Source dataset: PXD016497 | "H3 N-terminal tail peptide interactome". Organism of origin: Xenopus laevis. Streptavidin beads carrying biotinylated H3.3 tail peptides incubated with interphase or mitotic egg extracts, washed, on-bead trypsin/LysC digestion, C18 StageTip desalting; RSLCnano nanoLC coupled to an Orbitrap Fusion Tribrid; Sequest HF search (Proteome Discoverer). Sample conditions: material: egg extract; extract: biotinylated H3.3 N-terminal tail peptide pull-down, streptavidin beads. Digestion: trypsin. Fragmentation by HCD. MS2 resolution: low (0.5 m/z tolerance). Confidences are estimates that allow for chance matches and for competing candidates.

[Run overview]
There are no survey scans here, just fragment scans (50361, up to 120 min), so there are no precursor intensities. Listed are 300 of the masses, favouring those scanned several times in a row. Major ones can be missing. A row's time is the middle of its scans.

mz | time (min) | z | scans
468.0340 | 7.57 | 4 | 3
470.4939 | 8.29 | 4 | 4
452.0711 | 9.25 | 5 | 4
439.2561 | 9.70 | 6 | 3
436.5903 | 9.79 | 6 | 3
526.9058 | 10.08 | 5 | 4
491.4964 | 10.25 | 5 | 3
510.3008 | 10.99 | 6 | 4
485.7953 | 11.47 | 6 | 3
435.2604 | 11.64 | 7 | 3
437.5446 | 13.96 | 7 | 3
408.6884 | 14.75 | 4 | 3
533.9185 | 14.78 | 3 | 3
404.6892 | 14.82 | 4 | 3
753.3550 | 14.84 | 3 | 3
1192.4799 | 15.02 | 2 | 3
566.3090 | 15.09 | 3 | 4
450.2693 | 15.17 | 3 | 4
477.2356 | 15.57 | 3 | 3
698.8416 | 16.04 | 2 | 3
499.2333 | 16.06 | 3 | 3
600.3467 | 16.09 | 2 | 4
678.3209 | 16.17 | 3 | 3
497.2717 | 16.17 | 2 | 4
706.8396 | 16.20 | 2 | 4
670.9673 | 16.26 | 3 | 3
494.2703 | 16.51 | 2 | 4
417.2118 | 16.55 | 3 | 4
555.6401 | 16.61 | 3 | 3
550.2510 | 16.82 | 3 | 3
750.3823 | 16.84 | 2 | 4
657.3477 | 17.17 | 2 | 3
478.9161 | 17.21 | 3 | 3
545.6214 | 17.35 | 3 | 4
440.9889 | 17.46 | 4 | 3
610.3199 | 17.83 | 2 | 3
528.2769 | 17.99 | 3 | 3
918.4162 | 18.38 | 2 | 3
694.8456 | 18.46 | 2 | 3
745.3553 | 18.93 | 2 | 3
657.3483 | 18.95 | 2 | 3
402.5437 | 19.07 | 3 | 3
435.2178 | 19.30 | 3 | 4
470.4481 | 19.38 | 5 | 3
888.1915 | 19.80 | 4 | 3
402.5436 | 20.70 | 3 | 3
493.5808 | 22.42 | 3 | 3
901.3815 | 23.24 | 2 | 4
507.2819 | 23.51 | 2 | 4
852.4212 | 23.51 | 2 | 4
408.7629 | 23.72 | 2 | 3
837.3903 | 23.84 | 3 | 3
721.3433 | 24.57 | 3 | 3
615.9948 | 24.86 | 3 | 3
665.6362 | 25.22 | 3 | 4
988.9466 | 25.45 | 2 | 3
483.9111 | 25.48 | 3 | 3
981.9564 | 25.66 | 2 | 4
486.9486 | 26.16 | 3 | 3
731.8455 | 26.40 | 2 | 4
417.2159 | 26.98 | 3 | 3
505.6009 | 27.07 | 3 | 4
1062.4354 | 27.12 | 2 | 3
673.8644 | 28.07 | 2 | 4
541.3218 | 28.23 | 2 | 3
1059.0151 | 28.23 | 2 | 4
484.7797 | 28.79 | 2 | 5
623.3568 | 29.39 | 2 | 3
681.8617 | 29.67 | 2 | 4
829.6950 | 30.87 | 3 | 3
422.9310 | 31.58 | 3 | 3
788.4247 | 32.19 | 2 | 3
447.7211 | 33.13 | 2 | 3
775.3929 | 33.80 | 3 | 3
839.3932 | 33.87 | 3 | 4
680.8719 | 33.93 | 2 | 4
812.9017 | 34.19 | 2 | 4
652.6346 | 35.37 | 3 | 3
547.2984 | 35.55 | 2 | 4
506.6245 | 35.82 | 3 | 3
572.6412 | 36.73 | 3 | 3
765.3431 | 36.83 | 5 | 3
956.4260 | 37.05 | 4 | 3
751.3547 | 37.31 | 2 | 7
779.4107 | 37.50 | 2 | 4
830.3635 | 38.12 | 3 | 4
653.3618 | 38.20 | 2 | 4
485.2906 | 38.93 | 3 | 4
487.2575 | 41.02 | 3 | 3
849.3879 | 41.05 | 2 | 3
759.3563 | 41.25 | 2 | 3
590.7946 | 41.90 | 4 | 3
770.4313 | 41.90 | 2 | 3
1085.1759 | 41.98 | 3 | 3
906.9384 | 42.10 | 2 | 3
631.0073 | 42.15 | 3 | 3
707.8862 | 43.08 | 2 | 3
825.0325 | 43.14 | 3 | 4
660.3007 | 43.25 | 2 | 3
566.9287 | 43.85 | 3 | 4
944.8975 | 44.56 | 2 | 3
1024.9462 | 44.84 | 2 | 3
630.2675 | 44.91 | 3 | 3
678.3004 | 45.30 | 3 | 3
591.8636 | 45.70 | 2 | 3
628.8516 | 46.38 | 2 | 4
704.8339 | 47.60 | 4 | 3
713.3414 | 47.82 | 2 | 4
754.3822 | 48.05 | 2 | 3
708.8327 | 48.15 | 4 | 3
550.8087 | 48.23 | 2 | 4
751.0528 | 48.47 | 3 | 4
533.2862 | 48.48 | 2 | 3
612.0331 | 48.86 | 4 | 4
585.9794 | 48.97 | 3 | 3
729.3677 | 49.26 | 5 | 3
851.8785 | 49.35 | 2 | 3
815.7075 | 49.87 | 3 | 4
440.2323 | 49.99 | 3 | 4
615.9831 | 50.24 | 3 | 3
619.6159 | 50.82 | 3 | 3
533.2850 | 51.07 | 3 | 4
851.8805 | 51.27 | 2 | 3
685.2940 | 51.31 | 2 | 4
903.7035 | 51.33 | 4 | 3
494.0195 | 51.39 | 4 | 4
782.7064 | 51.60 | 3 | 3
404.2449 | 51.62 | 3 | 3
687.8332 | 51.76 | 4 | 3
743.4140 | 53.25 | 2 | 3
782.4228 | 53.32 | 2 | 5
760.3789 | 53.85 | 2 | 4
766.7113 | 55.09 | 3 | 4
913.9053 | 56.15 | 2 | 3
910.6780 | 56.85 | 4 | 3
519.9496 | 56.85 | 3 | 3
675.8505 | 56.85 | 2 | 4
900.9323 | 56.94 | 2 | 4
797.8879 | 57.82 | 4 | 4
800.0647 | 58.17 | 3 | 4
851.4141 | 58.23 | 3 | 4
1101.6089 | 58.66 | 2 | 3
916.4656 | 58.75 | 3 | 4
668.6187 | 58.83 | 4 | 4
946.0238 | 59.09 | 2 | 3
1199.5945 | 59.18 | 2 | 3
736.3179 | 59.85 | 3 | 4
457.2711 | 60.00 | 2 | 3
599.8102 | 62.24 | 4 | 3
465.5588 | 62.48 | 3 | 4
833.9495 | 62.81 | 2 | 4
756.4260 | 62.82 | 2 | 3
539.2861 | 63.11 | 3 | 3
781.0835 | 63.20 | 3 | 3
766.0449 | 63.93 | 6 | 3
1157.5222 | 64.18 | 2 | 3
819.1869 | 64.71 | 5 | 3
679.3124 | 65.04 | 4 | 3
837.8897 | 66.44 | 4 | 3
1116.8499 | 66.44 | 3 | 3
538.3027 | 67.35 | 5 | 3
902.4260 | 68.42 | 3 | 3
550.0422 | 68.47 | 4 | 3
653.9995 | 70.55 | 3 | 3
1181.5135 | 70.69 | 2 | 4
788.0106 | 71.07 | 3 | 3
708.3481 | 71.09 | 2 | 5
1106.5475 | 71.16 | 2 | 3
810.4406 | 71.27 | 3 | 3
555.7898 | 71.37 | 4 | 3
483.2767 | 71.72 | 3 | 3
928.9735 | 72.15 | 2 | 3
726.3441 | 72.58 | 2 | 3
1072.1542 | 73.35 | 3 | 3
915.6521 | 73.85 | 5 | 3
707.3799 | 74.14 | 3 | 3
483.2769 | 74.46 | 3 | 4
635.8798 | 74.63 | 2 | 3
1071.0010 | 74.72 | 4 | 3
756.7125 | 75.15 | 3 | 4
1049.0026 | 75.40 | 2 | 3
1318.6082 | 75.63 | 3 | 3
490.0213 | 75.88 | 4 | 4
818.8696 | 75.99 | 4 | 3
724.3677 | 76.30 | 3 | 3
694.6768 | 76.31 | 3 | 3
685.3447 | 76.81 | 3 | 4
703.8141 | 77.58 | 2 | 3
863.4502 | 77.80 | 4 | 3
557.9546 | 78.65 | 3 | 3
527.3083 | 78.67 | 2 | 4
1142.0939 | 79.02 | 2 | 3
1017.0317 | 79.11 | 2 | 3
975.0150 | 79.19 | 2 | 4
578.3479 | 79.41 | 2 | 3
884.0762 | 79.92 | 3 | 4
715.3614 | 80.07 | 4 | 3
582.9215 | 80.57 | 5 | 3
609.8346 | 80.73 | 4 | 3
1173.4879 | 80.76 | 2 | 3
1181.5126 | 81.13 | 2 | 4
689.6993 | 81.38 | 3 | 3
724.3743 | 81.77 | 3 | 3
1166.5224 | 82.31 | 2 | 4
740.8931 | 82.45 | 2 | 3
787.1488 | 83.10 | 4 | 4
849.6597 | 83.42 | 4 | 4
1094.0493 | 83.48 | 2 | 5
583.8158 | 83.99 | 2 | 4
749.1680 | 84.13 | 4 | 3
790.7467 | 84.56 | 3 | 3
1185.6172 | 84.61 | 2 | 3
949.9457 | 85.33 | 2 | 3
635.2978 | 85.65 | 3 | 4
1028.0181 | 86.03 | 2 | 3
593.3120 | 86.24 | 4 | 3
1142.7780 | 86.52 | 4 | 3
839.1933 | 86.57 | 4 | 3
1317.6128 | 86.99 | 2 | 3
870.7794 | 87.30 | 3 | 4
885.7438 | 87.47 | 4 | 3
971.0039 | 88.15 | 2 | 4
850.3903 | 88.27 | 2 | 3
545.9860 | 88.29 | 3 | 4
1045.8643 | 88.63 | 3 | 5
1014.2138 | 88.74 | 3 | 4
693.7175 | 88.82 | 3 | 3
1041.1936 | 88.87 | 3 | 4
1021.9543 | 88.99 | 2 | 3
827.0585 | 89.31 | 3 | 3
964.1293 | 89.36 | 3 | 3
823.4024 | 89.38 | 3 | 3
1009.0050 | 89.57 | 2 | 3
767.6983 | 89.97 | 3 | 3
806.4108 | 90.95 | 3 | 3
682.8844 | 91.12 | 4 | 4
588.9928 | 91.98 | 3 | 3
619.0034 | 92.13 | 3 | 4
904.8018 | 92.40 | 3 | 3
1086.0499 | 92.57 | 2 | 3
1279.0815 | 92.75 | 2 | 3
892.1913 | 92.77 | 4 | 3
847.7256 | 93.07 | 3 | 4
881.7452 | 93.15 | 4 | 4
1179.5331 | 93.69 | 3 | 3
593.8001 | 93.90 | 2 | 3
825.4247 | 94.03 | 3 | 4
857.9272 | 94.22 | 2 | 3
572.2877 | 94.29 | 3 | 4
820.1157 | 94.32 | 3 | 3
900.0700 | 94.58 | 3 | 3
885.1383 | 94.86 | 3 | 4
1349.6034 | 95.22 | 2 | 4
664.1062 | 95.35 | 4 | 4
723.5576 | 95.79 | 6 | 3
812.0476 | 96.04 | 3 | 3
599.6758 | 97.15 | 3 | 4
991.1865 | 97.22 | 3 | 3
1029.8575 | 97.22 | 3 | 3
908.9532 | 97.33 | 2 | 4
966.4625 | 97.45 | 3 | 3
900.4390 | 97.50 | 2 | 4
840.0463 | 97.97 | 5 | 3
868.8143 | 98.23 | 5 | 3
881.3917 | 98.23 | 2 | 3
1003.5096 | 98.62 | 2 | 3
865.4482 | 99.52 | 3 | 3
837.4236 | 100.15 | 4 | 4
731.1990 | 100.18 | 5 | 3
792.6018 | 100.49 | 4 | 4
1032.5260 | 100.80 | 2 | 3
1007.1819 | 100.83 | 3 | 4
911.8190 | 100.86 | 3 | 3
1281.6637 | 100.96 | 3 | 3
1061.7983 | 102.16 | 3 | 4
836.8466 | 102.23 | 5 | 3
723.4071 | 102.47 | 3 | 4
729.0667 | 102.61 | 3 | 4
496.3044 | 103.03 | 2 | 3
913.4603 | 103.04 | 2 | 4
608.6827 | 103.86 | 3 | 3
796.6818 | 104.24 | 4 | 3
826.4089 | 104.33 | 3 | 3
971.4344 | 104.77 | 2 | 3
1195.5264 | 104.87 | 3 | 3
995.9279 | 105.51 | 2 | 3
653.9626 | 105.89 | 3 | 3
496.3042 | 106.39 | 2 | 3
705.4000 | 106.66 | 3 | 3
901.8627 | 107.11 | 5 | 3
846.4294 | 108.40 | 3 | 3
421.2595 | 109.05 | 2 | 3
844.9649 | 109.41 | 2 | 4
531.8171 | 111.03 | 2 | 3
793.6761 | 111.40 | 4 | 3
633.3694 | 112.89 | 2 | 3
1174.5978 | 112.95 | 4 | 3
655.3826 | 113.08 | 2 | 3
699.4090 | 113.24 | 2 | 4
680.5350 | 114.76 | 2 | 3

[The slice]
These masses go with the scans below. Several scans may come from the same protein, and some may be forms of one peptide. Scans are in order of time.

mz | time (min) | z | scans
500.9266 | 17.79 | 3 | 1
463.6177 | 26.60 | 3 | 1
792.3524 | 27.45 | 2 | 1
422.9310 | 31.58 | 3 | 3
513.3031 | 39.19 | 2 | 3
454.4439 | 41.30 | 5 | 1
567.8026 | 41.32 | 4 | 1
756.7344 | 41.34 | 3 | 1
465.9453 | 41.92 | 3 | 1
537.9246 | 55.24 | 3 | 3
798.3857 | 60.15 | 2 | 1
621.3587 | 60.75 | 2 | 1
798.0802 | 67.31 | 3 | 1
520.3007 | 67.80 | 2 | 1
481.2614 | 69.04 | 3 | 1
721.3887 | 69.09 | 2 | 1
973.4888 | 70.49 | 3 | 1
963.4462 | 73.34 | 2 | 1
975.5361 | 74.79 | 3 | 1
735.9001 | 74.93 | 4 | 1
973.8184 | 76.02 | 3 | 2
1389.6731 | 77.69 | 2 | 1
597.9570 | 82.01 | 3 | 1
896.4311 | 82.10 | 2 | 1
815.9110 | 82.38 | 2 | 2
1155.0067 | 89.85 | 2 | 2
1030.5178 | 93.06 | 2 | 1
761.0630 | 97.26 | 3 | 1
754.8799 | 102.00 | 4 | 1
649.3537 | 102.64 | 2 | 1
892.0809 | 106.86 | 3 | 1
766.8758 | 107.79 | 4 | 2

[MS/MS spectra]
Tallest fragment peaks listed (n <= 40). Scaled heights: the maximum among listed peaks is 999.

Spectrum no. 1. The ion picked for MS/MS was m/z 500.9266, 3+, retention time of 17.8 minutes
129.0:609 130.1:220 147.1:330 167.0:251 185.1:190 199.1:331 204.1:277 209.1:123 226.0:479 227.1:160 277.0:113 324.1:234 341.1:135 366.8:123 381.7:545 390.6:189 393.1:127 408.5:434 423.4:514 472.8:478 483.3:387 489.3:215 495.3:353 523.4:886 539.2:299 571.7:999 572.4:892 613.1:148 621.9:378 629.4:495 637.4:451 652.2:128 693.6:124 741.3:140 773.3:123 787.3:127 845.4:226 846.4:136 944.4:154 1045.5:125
Proposed peptide: ENDPTVLRSPSTGK
Posterior probability: 99%
Protein: acetyl-CoA carboxylase (LOC108715603, A0A1L8HZX3)
Assignments:
mz,ion
147.1,y1
204.1,y2
489.3,y5
366.8,y7^2
845.4,y8
423.4,y8^2
944.4,y9
472.8,y9^2
1045.5,y10
523.4,y10^2
571.7,y11^2
381.7,y11^3
629.4,y12^2
129.0,y1-H2O
226.0,b2-H2O
341.1,b3-H2O
539.2,b5-H2O
495.3,precursor-H2O^3
846.4,y8 M+1

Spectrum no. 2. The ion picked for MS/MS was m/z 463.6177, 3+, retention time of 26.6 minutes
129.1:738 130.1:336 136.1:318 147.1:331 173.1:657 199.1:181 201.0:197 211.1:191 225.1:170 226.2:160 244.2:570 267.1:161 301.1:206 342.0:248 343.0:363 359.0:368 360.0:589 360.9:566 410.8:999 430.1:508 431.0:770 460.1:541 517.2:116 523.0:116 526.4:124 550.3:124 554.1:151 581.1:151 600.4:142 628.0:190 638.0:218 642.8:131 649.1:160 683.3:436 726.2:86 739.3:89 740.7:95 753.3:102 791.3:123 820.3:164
Proposed peptide: RVNAIEHVIIPK
Posterior probability: 99%
Protein: V-type proton ATPase subunit D (XELAEV_18040150mg, A0A974C902)
Assignments:
mz,ion
147.1,y1
244.2,y2
554.1,b5
683.3,b6
820.3,b7
410.8,b7^2
460.1,b8^2
517.2,b9^2
526.4,a5
342.0,b6^2 or a3

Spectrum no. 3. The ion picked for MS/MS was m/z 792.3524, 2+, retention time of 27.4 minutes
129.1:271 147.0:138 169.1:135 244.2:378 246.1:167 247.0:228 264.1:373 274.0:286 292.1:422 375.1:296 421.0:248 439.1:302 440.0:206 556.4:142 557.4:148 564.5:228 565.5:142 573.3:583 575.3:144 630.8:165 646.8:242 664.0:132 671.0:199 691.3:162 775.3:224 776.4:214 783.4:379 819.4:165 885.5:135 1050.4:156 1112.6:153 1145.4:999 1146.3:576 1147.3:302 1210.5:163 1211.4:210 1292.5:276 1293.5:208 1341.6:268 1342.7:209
Proposed peptide: QYFPNDEDQTGAAK
Posterior probability: 90%
Protein: Prolyl 4-hydroxylase subunit alpha-1 (p4ha1.L, A0A8J1L5B8)
Assignments:
mz,ion
147.0,y1
575.3,y6
819.4,y8
1145.4,y11
573.3,y11^2
1292.5,y12
646.8,y12^2
292.1,b2
439.1,b3
129.1,y1-H2O
557.4,y6-H2O
274.0,b2-H2O
421.0,b3-H2O
264.1,a2
783.4,precursor-H2O^2
1146.3,y11 M+1
1293.5,y12 M+1

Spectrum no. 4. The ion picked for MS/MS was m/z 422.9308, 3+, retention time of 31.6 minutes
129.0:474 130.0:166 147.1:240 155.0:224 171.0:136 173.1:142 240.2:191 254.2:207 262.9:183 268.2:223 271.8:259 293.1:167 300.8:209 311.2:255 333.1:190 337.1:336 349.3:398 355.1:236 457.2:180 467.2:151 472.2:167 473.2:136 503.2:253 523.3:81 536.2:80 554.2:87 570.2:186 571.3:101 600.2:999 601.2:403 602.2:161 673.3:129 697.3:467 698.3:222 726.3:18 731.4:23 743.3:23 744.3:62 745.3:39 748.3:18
Proposed peptide: LKQSLPPGLSVK
Posterior probability: 99%
Protein: Large ribosomal subunit protein eL38 (rpl38.L, Q66KV2)
Assignments:
mz,ion
147.1,y1
333.1,y3
503.2,y5
600.2,y6
300.8,y6^2
697.3,y7
349.3,y7^2
457.2,b4
570.2,b5
129.0,y1-H2O
601.2,y6 M+1
698.3,y7 M+1

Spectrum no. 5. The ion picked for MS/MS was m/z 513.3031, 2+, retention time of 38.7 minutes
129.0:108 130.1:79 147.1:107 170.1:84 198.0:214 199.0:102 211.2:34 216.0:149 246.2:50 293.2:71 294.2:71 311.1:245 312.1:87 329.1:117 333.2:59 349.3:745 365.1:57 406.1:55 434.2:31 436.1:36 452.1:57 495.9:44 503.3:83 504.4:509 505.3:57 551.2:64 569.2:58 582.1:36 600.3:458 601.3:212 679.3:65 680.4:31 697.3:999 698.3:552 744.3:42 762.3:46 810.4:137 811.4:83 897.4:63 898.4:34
Relative to scan 4, this peptide measures about 241.18 Da lighter. Shared peaks include scan 4's y1, y3, y5, y6, y7 and y7^2. Moved by the same mass: scan 4's b4 to 216.0 (b2 here), b5 to 329.1 (b3 here).
Proposed peptide: QSLPPGLSVK
Posterior probability: 99%
Protein: Large ribosomal subunit protein eL38 (rpl38.L, Q66KV2)
Assignments:
mz,ion
147.1,y1
246.2,y2
333.2,y3
503.3,y5
600.3,y6
697.3,y7
349.3,y7^2
810.4,y8
897.4,y9
216.0,b2
329.1,b3
129.0,y1-H2O
679.3,y7-H2O
198.0,b2-H2O
311.1,b3-H2O
762.3,b8-H2O
504.4,precursor-H2O^2
601.3,y6 M+1
698.3,y7 M+1
811.4,y8 M+1
898.4,y9 M+1

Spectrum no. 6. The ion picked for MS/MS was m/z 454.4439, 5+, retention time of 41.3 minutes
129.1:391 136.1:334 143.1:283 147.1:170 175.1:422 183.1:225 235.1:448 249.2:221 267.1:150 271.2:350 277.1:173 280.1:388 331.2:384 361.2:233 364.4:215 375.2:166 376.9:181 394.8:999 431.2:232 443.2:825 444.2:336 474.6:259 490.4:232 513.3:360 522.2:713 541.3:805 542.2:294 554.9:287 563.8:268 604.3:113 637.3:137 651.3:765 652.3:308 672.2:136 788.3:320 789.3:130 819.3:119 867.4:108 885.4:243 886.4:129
Proposed peptide: KLDLHRDFTVASPHEFVTR
Posterior probability: 99%
Protein: acetyl-CoA carboxylase (LOC108715603, A0A1L8HZX3)
Assignments:
mz,ion
175.1,y1
375.2,y3
522.2,y4
651.3,y5
788.3,y6
394.8,y6^2
885.4,y7
443.2,y7^2
563.8,b9^2
867.4,y7-H2O
604.3,b10-H2O^2
513.3,b8^2 or y9-H2O^2
554.9,b9-H2O^2 or y14^3
652.3,y5 M+1
789.3,y6 M+1
886.4,y7 M+1

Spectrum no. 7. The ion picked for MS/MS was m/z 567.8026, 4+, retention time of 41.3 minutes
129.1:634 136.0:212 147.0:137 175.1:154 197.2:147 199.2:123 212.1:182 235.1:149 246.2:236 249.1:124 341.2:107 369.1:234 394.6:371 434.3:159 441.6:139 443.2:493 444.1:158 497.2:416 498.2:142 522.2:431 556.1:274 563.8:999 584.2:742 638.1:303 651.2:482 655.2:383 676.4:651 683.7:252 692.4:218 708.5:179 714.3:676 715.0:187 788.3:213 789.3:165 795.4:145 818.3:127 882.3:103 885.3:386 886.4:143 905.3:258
The same neutral mass as scan 6, at another charge and at about the same time. Recurring here: scan 6's b9^2, y1, y4, y5, y6, y6^2, y7 and y7^2.
Proposed peptide: KLDLHRDFTVASPHEFVTR
Posterior probability: 99%
Protein: acetyl-CoA carboxylase (LOC108715603, A0A1L8HZX3)
Assignments:
mz,ion
175.1,y1
522.2,y4
651.2,y5
788.3,y6
394.6,y6^2
885.3,y7
443.2,y7^2
638.1,y16^3
676.4,y17^3
714.3,y18^3
563.8,b9^2
692.4,b12^2
886.4,y7 M+1

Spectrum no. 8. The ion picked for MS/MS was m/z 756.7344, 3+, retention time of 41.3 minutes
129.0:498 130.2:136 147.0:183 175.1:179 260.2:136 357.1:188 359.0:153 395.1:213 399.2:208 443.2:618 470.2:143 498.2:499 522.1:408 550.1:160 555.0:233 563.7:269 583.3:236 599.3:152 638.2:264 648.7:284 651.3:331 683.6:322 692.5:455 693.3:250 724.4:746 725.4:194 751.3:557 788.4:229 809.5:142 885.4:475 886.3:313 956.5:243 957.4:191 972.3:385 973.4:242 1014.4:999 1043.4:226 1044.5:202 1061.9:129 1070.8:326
Same neutral mass as scan 7, at another charge and at about the same time. Recurring here: scan 7's b9^2, b12^2, y1, y5, y6, y7, y7^2 and y16^3.
Proposed peptide: KLDLHRDFTVASPHEFVTR
Posterior probability: 99%
Protein: acetyl-CoA carboxylase (LOC108715603, A0A1L8HZX3)
Assignments:
mz,ion
175.1,y1
651.3,y5
788.4,y6
885.4,y7
443.2,y7^2
972.3,y8
1043.4,y9
956.5,y16^2
638.2,y16^3
1014.4,y17^2
1070.8,y18^2
357.1,b3
470.2,b4
563.7,b9^2
648.7,b11^2
692.5,b12^2
809.5,b14^2
522.1,y4 or y9^2
555.0,b9-H2O^2 or y14^3
886.3,y7 M+1
973.4,y8 M+1

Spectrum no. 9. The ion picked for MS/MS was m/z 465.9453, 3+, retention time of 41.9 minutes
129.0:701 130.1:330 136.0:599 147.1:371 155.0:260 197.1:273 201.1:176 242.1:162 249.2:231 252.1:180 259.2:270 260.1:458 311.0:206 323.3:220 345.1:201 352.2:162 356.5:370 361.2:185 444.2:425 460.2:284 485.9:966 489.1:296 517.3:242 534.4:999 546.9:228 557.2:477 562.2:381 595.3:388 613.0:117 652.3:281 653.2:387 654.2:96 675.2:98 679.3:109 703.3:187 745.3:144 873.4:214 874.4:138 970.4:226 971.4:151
Against scan 5, this peptide measures about 370.22 Da heavier. The peaks in common include that scan's y1. Moved by the same mass, divided by the ion's charge: scan 5's y3 to 703.3 (y6 here), y5 to 873.4 (y8 here), y6 to 970.4 (y9 here), y7^2 to 534.4 (y10^2 here).
Proposed peptide: QSLPPGLSVKELK
Posterior probability: 99%
Protein: Large ribosomal subunit protein eL38 (rpl38.L, Q66KV2)
Assignments:
mz,ion
147.1,y1
260.1,y2
517.3,y4
259.2,y4^2
703.3,y6
352.2,y6^2
873.4,y8
970.4,y9
485.9,y9^2
534.4,y10^2
356.5,y10^3
129.0,y1-H2O
242.1,y2-H2O
311.0,b3-H2O
675.2,b7-H2O
460.2,precursor-H2O^3
874.4,y8 M+1
971.4,y9 M+1

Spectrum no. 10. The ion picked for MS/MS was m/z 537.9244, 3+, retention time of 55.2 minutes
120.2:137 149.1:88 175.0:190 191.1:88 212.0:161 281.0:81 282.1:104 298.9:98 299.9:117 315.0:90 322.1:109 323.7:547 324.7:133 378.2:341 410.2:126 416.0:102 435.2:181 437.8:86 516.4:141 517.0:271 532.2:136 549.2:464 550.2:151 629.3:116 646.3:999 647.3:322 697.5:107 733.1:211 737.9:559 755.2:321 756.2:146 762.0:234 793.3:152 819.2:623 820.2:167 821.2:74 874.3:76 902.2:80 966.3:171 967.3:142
Proposed peptide: M(+15.99)AERAEDFPNLFR
Posterior probability: 99%
Protein: acetyl-CoA carboxylase (LOC108715603, A0A1L8HZX3)
Assignments:
mz,ion
175.0,y1
322.1,y2
435.2,y3
549.2,y4
646.3,y5
323.7,y5^2
793.3,y6
697.5,y11^2
733.1,y12^2
819.2,b7
410.2,b7^2
966.3,b8
629.3,y5-NH3
191.1,a2
550.2,y4 M+1
647.3,y5 M+1
820.2,b7 M+1

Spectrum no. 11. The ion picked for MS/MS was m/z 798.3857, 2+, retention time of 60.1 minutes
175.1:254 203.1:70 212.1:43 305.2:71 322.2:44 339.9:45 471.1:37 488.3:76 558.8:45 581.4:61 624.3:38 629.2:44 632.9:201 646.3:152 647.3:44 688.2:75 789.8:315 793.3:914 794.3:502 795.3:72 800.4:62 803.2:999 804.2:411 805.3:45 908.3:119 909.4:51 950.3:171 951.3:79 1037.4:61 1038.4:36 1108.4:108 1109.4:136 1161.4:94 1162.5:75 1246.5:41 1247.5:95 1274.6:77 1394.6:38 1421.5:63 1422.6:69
Relative to scan 10, the neutral mass is about 15.99 Da lighter. Shared peaks include scan 10's y2, y5 and y6. Moved by the same mass: that scan's b7 to 803.2, b8 to 950.3.
Proposed peptide: MAERAEDFPNLFR
Posterior probability: 99%
Protein: acetyl-CoA carboxylase (LOC108715603, A0A1L8HZX3)
Assignments:
mz,ion
322.2,y2
646.3,y5
793.3,y6
908.3,y7
1037.4,y8
1108.4,y9
632.9,y10^2
203.1,b2
488.3,b4
688.2,b6
803.2,b7
950.3,b8
1161.4,b10
1274.6,b11
1421.5,b12
629.2,y5-NH3
1247.5,y10-NH3
471.1,b4-NH3
175.1,y1 or a2
647.3,y5 M+1
794.3,y6 M+1
804.2,b7 M+1
909.4,y7 M+1
951.3,b8 M+1
1038.4,y8 M+1
1162.5,b10 M+1
1422.6,b12 M+1

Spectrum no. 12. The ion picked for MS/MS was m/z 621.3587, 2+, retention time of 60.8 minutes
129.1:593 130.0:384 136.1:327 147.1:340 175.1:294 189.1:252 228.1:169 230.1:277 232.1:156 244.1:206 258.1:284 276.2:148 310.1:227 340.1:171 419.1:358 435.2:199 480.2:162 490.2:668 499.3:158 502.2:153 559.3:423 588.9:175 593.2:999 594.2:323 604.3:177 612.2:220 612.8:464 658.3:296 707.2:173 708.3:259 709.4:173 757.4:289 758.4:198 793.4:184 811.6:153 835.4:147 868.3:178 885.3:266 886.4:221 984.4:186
Proposed peptide: QEVQVVGLLEK
Posterior probability: 99%
Protein: Kinesin-like protein KIF2C (kif2c, Q91636)
Assignments:
mz,ion
147.1,y1
276.2,y2
502.2,y4
559.3,y5
658.3,y6
757.4,y7
885.3,y8
984.4,y9
258.1,b2
129.1,y1-H2O
868.3,y8-NH3
340.1,b3-NH3
835.4,b8-H2O
230.1,a2
612.2,precursor-H2O^2

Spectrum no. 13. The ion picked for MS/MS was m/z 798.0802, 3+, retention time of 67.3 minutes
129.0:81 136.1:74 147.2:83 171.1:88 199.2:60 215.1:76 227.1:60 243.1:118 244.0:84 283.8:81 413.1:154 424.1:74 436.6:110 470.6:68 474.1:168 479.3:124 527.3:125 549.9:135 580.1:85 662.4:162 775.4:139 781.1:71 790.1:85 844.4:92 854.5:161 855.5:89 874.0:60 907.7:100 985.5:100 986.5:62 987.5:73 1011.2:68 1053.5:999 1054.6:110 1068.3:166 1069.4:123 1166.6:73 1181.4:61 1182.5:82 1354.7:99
Proposed peptide: GYRVNANPIIIIGQEQDSYGGK
Posterior probability: 90%
Protein: Pentraxin family member (LOC108699321, A0A1L8FBB8)
Assignments:
mz,ion
147.2,y1
424.1,y4
1011.2,y9
1068.3,y10
1181.4,y11
775.4,b7
436.6,b8^2
985.5,b9
549.9,b10^2
129.0,y1-H2O
243.1,y3-H2O
854.5,b8-H2O
844.4,a8
136.1,Imm-Y
855.5,b8-H2O M+1
986.5,b9 M+1
1069.4,y10 M+1

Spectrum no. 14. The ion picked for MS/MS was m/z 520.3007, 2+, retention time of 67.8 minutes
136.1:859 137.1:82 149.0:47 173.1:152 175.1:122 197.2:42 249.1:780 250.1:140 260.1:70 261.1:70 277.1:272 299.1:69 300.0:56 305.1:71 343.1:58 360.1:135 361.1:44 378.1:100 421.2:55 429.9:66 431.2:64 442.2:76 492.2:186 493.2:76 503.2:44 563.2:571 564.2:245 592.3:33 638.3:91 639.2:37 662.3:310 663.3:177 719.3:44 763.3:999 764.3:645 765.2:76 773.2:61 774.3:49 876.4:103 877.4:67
Proposed peptide: YLTVAAVFR
Posterior probability: 98%
Protein: Tubulin beta chain (tubb, Q91575)
Assignments:
mz,ion
175.1,y1
421.2,y3
492.2,y4
563.2,y5
662.3,y6
763.3,y7
876.4,y8
277.1,b2
378.1,b3
305.1,y2-NH3
260.1,b2-NH3
360.1,b3-H2O
249.1,a2
493.2,y4 M+1
564.2,y5 M+1
663.3,y6 M+1
764.3,y7 M+1
877.4,y8 M+1

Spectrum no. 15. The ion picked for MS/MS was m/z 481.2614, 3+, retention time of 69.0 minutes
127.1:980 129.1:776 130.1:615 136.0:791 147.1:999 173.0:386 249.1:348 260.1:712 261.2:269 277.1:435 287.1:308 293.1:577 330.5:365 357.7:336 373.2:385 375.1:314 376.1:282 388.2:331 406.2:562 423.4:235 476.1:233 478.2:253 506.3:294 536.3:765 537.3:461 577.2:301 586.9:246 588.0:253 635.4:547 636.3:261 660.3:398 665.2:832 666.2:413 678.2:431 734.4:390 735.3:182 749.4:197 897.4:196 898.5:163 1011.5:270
Proposed peptide: GDFRTTVEYLIK
Posterior probability: 99%
Protein: acetyl-CoA carboxylase (LOC108715603, A0A1L8HZX3)
Assignments:
mz,ion
147.1,y1
260.1,y2
373.2,y3
536.3,y4
665.2,y5
375.1,y9^3
635.4,y10^2
173.0,b2
476.1,b4
577.2,b5
678.2,b6
129.1,y1-H2O
749.4,a7
136.0,Imm-Y
666.2,y5 M+1

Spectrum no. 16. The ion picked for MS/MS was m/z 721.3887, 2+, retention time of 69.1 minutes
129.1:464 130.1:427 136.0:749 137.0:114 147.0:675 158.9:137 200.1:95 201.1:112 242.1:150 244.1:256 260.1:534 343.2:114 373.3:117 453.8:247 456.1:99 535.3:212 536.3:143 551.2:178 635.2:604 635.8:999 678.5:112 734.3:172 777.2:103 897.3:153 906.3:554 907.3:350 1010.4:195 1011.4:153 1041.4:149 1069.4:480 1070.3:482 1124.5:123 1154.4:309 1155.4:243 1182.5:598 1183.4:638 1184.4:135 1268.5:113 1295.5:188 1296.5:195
Same neutral mass as scan 15, in a different charge state and at about the same time. Shared peaks include scan 15's y1, y2, y3 and y10^2.
Proposed peptide: GDFRTTVEYLIK
Posterior probability: 99%
Protein: acetyl-CoA carboxylase (LOC108715603, A0A1L8HZX3)
Assignments:
mz,ion
147.0,y1
260.1,y2
373.3,y3
635.8,y10^2
777.2,b7
906.3,b8
453.8,b8^2
1069.4,b9
535.3,b9^2
1182.5,b10
1295.5,b11
129.1,y1-H2O
242.1,y2-H2O
1041.4,a9
136.0,Imm-Y
907.3,b8 M+1

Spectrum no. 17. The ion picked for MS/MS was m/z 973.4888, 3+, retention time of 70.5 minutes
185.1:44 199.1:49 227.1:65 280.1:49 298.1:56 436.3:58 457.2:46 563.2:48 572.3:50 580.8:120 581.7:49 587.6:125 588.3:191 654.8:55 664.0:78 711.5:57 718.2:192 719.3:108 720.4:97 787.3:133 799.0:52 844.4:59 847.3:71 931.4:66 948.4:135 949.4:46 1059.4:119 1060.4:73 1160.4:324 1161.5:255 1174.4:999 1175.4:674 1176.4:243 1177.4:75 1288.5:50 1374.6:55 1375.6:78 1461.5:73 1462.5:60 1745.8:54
Proposed peptide: RNSQTSLGSQTPSLSSLPETEPLTTMR
Posterior probability: 90%
Protein: acetyl-CoA carboxylase (LOC108715603, A0A1L8HZX3)
Assignments:
mz,ion
718.2,y6
847.3,y7
948.4,y8
1174.4,y10
588.3,y10^2
1374.6,y12
1461.5,y13
787.3,b7
844.4,b8
1059.4,b10
1160.4,b11
580.8,b11^2
664.0,b13-H2O^2
719.3,y6 M+1
949.4,y8 M+1
1161.5,b11 M+1
1175.4,y10 M+1
1462.5,y13 M+1

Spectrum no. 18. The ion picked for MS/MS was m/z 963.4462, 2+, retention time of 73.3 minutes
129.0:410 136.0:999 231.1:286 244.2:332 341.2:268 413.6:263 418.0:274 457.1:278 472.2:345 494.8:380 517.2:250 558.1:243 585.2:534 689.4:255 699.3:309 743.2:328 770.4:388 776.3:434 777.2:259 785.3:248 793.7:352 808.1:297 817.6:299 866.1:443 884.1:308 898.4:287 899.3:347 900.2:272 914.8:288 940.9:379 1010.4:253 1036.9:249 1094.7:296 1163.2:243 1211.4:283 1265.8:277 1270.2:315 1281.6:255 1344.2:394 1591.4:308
Proposed peptide: no reliable match

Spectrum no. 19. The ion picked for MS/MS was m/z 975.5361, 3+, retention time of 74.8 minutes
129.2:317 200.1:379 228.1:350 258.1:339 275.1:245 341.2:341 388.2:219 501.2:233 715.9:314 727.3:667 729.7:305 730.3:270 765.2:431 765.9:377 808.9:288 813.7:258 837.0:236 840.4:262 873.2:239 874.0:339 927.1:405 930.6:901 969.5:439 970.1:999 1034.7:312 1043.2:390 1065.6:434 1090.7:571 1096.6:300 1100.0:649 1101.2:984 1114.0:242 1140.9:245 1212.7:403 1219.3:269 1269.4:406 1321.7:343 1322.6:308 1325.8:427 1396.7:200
Proposed peptide: RIPVQAVWAGWGHASENPKLPELLQK
Posterior probability: 90%
Protein: acetyl-CoA carboxylase (LOC108715603, A0A1L8HZX3)
Assignments:
mz,ion
275.1,y2
388.2,y3
501.2,y4
727.3,y6
840.4,y7
1065.6,y9
1321.7,b12
729.7,b13^2
765.2,b14^2
873.2,b16^2
930.6,b17^2
1043.2,b19^2
1100.0,b20^2
1212.7,b22^2
1269.4,b23^2
1325.8,b24^2
927.1,b25^3
1090.7,b20-H2O^2
129.2,a1
808.9,b15^2 or b22^3
969.5,precursor-H2O^3
1322.6,b12 M+1

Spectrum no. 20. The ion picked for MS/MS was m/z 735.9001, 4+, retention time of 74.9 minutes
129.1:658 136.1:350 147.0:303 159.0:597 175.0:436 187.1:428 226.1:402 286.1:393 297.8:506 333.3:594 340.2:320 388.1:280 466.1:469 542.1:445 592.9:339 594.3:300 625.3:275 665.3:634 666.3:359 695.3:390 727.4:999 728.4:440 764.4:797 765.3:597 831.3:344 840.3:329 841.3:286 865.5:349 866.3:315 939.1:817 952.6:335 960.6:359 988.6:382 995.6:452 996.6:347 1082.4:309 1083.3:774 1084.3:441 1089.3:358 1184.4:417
Proposed peptide: RIPVQAVWAGW(+15.99)GHASENPKLPELLQK
Posterior probability: 15%
Other contenders: RIPVQAVW(+15.99)AGWGHASENPKLPELLQK - 15%
Too few site-determining ions to place the modification firmly.
Protein: acetyl-CoA carboxylase (LOC108715603, A0A1L8HZX3), if the peptide is right
Assignments under the best match:
mz,ion
147.0,y1
388.1,y3
727.4,y6
840.3,y7
831.3,y15^2
960.6,y17^2
1089.3,y19^2
466.1,b4
594.3,b5
297.8,b5^2
665.3,b6
333.3,b6^2
764.4,b7
129.1,a1 or y1-H2O
159.0,Imm-W
666.3,b6 M+1
728.4,y6 M+1

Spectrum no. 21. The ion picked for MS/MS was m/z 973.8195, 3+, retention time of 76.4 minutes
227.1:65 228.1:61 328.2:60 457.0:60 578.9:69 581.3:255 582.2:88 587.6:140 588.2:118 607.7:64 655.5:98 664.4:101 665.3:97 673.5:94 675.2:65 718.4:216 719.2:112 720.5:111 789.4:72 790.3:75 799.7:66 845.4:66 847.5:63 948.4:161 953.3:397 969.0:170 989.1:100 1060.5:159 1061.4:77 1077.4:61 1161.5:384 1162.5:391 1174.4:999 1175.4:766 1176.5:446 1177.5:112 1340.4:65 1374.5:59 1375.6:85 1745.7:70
Compared with scan 17, the neutral mass is about 0.99 Da heavier. Recurring here: that scan's y6, y7, y8, y10 and y12.
Proposed peptide: RN(+0.98)SQTSLGSQTPSLSSLPETEPLTTMR
Posterior probability: 50%
Other contenders: RNSQ(+0.98)TSLGSQTPSLSSLPETEPLTTMR - 35%
Too few site-determining ions to place the modification firmly.
Protein: acetyl-CoA carboxylase (LOC108715603, A0A1L8HZX3)
Assignments under the best match:
mz,ion
718.4,y6
847.5,y7
948.4,y8
1077.4,y9
1174.4,y10
587.6,y10^2
1374.5,y12
588.2,b5
675.2,b6
845.4,b8
1060.5,b10
1161.5,b11
581.3,b11^2
673.5,b13^2
1745.7,b17
664.4,b13-H2O^2
719.2,y6 M+1
1061.4,b10 M+1
1175.4,y10 M+1

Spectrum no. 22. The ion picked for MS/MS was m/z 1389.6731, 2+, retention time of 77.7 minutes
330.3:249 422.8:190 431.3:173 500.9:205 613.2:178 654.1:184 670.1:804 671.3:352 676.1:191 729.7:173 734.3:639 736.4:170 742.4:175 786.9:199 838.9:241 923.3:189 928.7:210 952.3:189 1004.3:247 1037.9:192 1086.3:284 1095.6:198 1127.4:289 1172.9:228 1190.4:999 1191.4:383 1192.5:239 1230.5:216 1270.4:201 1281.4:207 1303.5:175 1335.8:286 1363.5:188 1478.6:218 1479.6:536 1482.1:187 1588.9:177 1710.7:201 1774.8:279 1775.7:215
Proposed peptide: NSQTSLGSQTPSLSSLPETEPLTTM(+15.99)R
Posterior probability: 90%
Protein: acetyl-CoA carboxylase (LOC108715603, A0A1L8HZX3)
Assignments:
mz,ion
734.3,y6
1190.4,y10
1303.5,y11
1774.8,y16
1004.3,b10
786.9,y14-H2O^2
613.2,b6-H2O
670.1,b7-H2O
671.3,b7-H2O M+1
1191.4,y10 M+1
1775.7,y16 M+1

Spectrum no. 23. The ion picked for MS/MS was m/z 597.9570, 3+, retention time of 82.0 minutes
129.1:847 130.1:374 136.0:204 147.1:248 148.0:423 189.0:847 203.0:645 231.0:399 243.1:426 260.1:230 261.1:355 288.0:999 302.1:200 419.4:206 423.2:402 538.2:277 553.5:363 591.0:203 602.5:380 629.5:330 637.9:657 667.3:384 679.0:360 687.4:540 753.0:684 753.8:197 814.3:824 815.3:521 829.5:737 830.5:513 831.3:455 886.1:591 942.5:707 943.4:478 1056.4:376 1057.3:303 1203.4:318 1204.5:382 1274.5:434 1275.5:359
Proposed peptide: MGVMVAFNKFEDFTR
Posterior probability: 99%
Protein: acetyl-CoA carboxylase (LOC108715603, A0A1L8HZX3)
Assignments:
mz,ion
423.2,y3
538.2,y4
667.3,y5
814.3,y6
942.5,y7
1056.4,y8
1203.4,y9
602.5,y9^2
1274.5,y10
637.9,y10^2
687.4,y11^2
753.0,y12^2
189.0,b2
288.0,b3
419.4,y10-H2O^3
260.1,a3
815.3,y6 M+1
943.4,y7 M+1
1057.3,y8 M+1
1275.5,y10 M+1

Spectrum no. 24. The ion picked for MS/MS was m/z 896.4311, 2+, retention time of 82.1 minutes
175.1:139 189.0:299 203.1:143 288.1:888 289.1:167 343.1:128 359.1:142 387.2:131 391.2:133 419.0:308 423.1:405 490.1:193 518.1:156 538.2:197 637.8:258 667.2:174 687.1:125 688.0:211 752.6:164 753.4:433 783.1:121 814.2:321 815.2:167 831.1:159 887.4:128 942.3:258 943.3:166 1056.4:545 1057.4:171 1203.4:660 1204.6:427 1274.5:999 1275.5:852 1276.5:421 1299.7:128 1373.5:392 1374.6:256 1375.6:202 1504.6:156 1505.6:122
The same neutral mass as scan 23, in a different charge state and at about the same time. Recurring here: scan 23's y6, y7, y8, y9, y10, y10^2, y11^2 and y12^2.
Proposed peptide: MGVMVAFNKFEDFTR
Posterior probability: 99%
Protein: acetyl-CoA carboxylase (LOC108715603, A0A1L8HZX3)
Assignments:
mz,ion
175.1,y1
423.1,y3
538.2,y4
667.2,y5
814.2,y6
942.3,y7
1056.4,y8
1203.4,y9
1274.5,y10
637.8,y10^2
1373.5,y11
687.1,y11^2
1504.6,y12
753.4,y12^2
831.1,y14^2
189.0,b2
288.1,b3
419.0,b4
518.1,b5
490.1,a5
887.4,precursor-H2O^2
815.2,y6 M+1
943.3,y7 M+1
1057.4,y8 M+1
1204.6,y9 M+1
1275.5,y10 M+1
1374.6,y11 M+1
1505.6,y12 M+1

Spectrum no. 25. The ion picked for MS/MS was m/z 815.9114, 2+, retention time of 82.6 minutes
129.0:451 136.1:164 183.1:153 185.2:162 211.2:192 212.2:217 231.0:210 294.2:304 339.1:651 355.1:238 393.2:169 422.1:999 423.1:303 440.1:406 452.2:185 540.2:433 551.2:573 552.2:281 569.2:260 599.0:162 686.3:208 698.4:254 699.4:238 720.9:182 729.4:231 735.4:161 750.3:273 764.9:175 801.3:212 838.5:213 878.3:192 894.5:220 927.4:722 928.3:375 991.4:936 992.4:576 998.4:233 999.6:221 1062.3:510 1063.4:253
Proposed peptide: (-17.03)-QVQTEAPGSPIFVM(+15.99)K
Posterior probability: 99%
Protein: acetyl-CoA carboxylase (LOC108715603, A0A1L8HZX3)
Assignments:
mz,ion
294.2,y2
393.2,y3
540.2,y4
750.3,y6
894.5,y8
991.4,y9
1062.3,y10
211.2,b2
339.1,b3
440.1,b4
569.2,b5
129.0,y1-H2O
422.1,b4-H2O
551.2,b5-H2O
183.1,a2
423.1,b4-H2O M+1
992.4,y9 M+1
1063.4,y10 M+1

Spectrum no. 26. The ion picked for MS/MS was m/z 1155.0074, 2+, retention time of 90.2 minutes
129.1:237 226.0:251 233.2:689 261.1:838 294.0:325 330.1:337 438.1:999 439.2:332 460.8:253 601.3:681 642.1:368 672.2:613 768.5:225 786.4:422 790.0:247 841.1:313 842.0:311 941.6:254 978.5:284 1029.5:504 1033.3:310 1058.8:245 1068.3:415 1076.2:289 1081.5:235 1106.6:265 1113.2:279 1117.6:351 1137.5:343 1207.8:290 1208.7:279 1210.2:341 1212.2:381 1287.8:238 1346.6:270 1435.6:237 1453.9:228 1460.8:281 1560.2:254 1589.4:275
Proposed peptide: FILGSSEDNSDDDELAYGSFK
Posterior probability: 90%
Protein: acetyl-CoA carboxylase (LOC108715603, A0A1L8HZX3)
Assignments:
mz,ion
294.0,y2
438.1,y4
601.3,y5
672.2,y6
1029.5,y9
1346.6,y12
1460.8,y13
1081.5,y20^2
261.1,b2
129.1,y1-H2O
768.5,y7-NH3
233.2,a2
439.2,y4 M+1

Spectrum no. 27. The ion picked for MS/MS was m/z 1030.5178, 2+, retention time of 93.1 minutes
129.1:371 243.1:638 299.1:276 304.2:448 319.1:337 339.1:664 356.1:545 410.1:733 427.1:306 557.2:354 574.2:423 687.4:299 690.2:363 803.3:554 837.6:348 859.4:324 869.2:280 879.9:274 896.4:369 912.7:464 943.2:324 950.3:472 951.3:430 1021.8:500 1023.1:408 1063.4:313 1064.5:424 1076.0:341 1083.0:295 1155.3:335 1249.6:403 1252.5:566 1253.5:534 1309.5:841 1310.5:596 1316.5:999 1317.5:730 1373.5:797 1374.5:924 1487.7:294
Proposed peptide: QNIAFLGPPSQAM(+15.99)WALGDK
Posterior probability: 90%
Protein: acetyl-CoA carboxylase (LOC108715603, A0A1L8HZX3)
Assignments:
mz,ion
319.1,y3
1316.5,y12
1373.5,y13
243.1,b2
356.1,b3
427.1,b4
574.2,b5
339.1,b3-NH3
410.1,b4-NH3
557.2,b5-NH3
687.4,b6 or y13^2
1021.8,precursor-H2O^2
1317.5,y12 M+1

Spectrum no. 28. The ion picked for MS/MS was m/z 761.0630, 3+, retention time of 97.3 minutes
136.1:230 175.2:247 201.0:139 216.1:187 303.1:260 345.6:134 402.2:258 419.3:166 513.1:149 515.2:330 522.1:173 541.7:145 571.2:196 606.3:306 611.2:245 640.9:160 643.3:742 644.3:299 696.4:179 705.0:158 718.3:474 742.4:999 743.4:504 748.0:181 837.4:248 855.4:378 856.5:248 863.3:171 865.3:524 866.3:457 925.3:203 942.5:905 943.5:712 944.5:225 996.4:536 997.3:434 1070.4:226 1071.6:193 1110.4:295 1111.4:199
Proposed peptide: ADREVFFMNTQSIVQLVQR
Posterior probability: 99%
Protein: acetyl-CoA carboxylase (LOC108715603, A0A1L8HZX3)
Assignments:
mz,ion
175.2,y1
303.1,y2
402.2,y3
515.2,y4
643.3,y5
742.4,y6
855.4,y7
942.5,y8
1070.4,y9
571.2,b5
718.3,b6
865.3,b7
996.4,b8
1110.4,b9
606.3,b10^2
837.4,y7-H2O
644.3,y5 M+1
743.4,y6 M+1
856.5,y7 M+1
997.3,b8 M+1
1071.6,y9 M+1
1111.4,b9 M+1

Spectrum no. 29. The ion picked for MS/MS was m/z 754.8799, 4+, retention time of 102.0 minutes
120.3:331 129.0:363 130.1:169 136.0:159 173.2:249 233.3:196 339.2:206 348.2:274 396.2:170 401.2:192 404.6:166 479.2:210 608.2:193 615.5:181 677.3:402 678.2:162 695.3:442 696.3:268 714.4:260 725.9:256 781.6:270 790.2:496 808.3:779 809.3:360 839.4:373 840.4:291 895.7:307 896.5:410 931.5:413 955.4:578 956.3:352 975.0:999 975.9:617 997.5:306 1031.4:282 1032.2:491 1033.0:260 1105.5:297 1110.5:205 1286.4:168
Proposed peptide: HNQVESIFLSAIDLYGHQFCPDNLKK
Posterior probability: 99%
Protein: acetyl-CoA carboxylase (LOC108715603, A0A1L8HZX3)
Assignments:
mz,ion
714.4,y6
1286.4,y11
781.6,y13^2
839.4,y14^2
895.7,y15^2
931.5,y16^2
975.0,y17^2
1031.4,y18^2
1105.5,y19^2
479.2,b4
608.2,b5
695.3,b6
348.2,b6^2
808.3,b7
404.6,b7^2
955.4,b8
129.0,y1-H2O
677.3,b6-H2O
615.5,y10^2 or y16-H2O^3
120.3,Imm-F
136.0,Imm-Y
809.3,b7 M+1
956.3,b8 M+1

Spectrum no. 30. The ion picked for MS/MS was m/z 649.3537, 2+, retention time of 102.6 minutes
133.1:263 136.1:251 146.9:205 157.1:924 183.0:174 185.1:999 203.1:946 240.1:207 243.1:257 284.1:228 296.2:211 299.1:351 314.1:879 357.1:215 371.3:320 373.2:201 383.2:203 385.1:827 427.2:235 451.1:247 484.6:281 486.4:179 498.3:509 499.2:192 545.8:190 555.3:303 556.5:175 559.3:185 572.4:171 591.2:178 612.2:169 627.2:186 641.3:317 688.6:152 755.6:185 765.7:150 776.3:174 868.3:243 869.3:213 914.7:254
Proposed peptide: AIEALIEQLNSP
Posterior probability: 99%
Protein: Pumilio homolog 3 (pum3.S, Q6DFI0)
Assignments:
mz,ion
203.1,y2
185.1,b2
314.1,b3
385.1,b4
498.3,b5
299.1,y3-H2O
296.2,b3-H2O
157.1,a2
357.1,a4
641.3,precursor-NH3^2
499.2,b5 M+1

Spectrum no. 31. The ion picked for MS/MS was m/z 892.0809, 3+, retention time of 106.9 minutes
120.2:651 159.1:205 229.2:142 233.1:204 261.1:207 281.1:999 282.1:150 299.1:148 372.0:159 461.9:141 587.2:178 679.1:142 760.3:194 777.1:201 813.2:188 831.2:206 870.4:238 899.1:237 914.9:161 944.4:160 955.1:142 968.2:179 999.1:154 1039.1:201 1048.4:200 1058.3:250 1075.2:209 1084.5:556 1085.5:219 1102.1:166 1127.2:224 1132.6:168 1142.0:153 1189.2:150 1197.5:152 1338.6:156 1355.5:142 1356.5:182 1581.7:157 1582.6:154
Proposed peptide: WANTGGPEPSNLLAEDRDEDLLFD
Posterior probability: 60%
Protein: a variant or close relative of V-type proton ATPase subunit D (XELAEV_18040150mg, A0A974C902), if the peptide is right
Assignments:
mz,ion
281.1,y2
372.0,b3
587.2,b6
813.2,b8
1084.5,b20^2
1197.5,b22^2
760.3,b15-H2O^2
120.2,Imm-F
159.1,Imm-W

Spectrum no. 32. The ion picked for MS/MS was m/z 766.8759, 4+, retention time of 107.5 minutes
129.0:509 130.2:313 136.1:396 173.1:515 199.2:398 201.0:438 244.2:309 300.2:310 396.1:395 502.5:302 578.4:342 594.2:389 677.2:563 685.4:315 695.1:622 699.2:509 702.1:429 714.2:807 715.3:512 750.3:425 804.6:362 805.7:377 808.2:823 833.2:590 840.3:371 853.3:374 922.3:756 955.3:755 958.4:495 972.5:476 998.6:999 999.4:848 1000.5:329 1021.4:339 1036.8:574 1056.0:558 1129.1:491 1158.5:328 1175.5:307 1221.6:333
Proposed peptide: HNQVESIFLSAIDLYGHQFC(+47.98)PDNLKK
Posterior probability: 35%
Protein: acetyl-CoA carboxylase (LOC108715603, A0A1L8HZX3), if the peptide is right
Assignments:
mz,ion
502.5,y4
714.2,y6
805.7,y13^2
1056.0,y18^2
1129.1,y19^2
695.1,b6
808.2,b7
578.4,b10^2
129.0,y1-H2O
955.3,b8 or y16^2
136.1,Imm-Y

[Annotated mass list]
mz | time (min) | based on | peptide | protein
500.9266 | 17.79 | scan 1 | ENDPTVLRSPSTGK | acetyl-CoA carboxylase (A0A1L8HZX3)
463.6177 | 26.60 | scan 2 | RVNAIEHVIIPK | V-type proton ATPase subunit D (A0A974C902)
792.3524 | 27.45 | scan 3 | QYFPNDEDQTGAAK | p4ha1.L
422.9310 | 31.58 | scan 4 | LKQSLPPGLSVK | rpl38.L
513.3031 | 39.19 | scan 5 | QSLPPGLSVK | rpl38.L
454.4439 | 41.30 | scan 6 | KLDLHRDFTVASPHEFVTR | acetyl-CoA carboxylase (A0A1L8HZX3)
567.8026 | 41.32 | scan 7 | KLDLHRDFTVASPHEFVTR | acetyl-CoA carboxylase (A0A1L8HZX3)
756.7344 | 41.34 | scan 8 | KLDLHRDFTVASPHEFVTR | acetyl-CoA carboxylase (A0A1L8HZX3)
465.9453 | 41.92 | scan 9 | QSLPPGLSVKELK | rpl38.L
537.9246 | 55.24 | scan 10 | M(+15.99)AERAEDFPNLFR | acetyl-CoA carboxylase (A0A1L8HZX3)
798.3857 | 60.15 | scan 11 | MAERAEDFPNLFR | acetyl-CoA carboxylase (A0A1L8HZX3)
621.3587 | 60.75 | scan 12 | QEVQVVGLLEK | kif2c
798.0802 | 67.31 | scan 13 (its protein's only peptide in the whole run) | GYRVNANPIIIIGQEQDSYGGK | Pentraxin family member (A0A1L8FBB8) (rests on one peptide)
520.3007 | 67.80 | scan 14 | YLTVAAVFR | tubb
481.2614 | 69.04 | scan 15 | GDFRTTVEYLIK | acetyl-CoA carboxylase (A0A1L8HZX3)
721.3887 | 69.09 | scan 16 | GDFRTTVEYLIK | acetyl-CoA carboxylase (A0A1L8HZX3)
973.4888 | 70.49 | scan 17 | RNSQTSLGSQTPSLSSLPETEPLTTMR | acetyl-CoA carboxylase (A0A1L8HZX3)
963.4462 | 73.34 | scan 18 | unassigned | -
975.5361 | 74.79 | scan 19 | RIPVQAVWAGWGHASENPKLPELLQK | acetyl-CoA carboxylase (A0A1L8HZX3)
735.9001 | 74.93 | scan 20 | RIPVQAVWAGW(+15.99)GHASENPKLPELLQK (only a guess) | acetyl-CoA carboxylase (A0A1L8HZX3), if the peptide is right
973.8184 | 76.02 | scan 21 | RN(+0.98)SQTSLGSQTPSLSSLPETEPLTTMR (site uncertain) | acetyl-CoA carboxylase (A0A1L8HZX3)
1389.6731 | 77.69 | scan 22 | NSQTSLGSQTPSLSSLPETEPLTTM(+15.99)R | acetyl-CoA carboxylase (A0A1L8HZX3)
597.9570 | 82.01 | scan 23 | MGVMVAFNKFEDFTR | acetyl-CoA carboxylase (A0A1L8HZX3)
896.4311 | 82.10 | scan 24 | MGVMVAFNKFEDFTR | acetyl-CoA carboxylase (A0A1L8HZX3)
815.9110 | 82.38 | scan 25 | (-17.03)-QVQTEAPGSPIFVM(+15.99)K | acetyl-CoA carboxylase (A0A1L8HZX3)
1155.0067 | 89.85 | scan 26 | FILGSSEDNSDDDELAYGSFK | acetyl-CoA carboxylase (A0A1L8HZX3)
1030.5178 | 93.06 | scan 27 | QNIAFLGPPSQAM(+15.99)WALGDK | acetyl-CoA carboxylase (A0A1L8HZX3)
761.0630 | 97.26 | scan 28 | ADREVFFMNTQSIVQLVQR | acetyl-CoA carboxylase (A0A1L8HZX3)
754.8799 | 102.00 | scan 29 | HNQVESIFLSAIDLYGHQFCPDNLKK | acetyl-CoA carboxylase (A0A1L8HZX3)
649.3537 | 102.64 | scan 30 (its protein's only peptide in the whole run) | AIEALIEQLNSP | pum3.S (rests on one peptide)
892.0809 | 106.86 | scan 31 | WANTGGPEPSNLLAEDRDEDLLFD (uncertain) | a variant or close relative of V-type proton ATPase subunit D (A0A974C902), if the peptide is right
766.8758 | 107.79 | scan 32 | HNQVESIFLSAIDLYGHQFC(+47.98)PDNLKK (only a guess) | acetyl-CoA carboxylase (A0A1L8HZX3), if the peptide is right

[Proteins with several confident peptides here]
- Scans 1, 6, 7, 8, 10, 11, 15, 16, 17, 19, 21, 22, 23, 24, 25, 26, 27, 28 and 29: 13 peptides of acetyl-CoA carboxylase (LOC108715603, A0A1L8HZX3). These scans cover residues 128-148, 152-178, 195-213, 301-345, 426-453, 688-699, 851-864, 1059-1077, 1200-1225 and 1334-1348 of its 2426 residues. Scans 20 and 32 may belong here too.
- Scans 4, 5 and 9: 3 peptides of Large ribosomal subunit protein eL38 (rpl38.L, Q66KV2). These scans cover residues 56-70 of its 70 residues.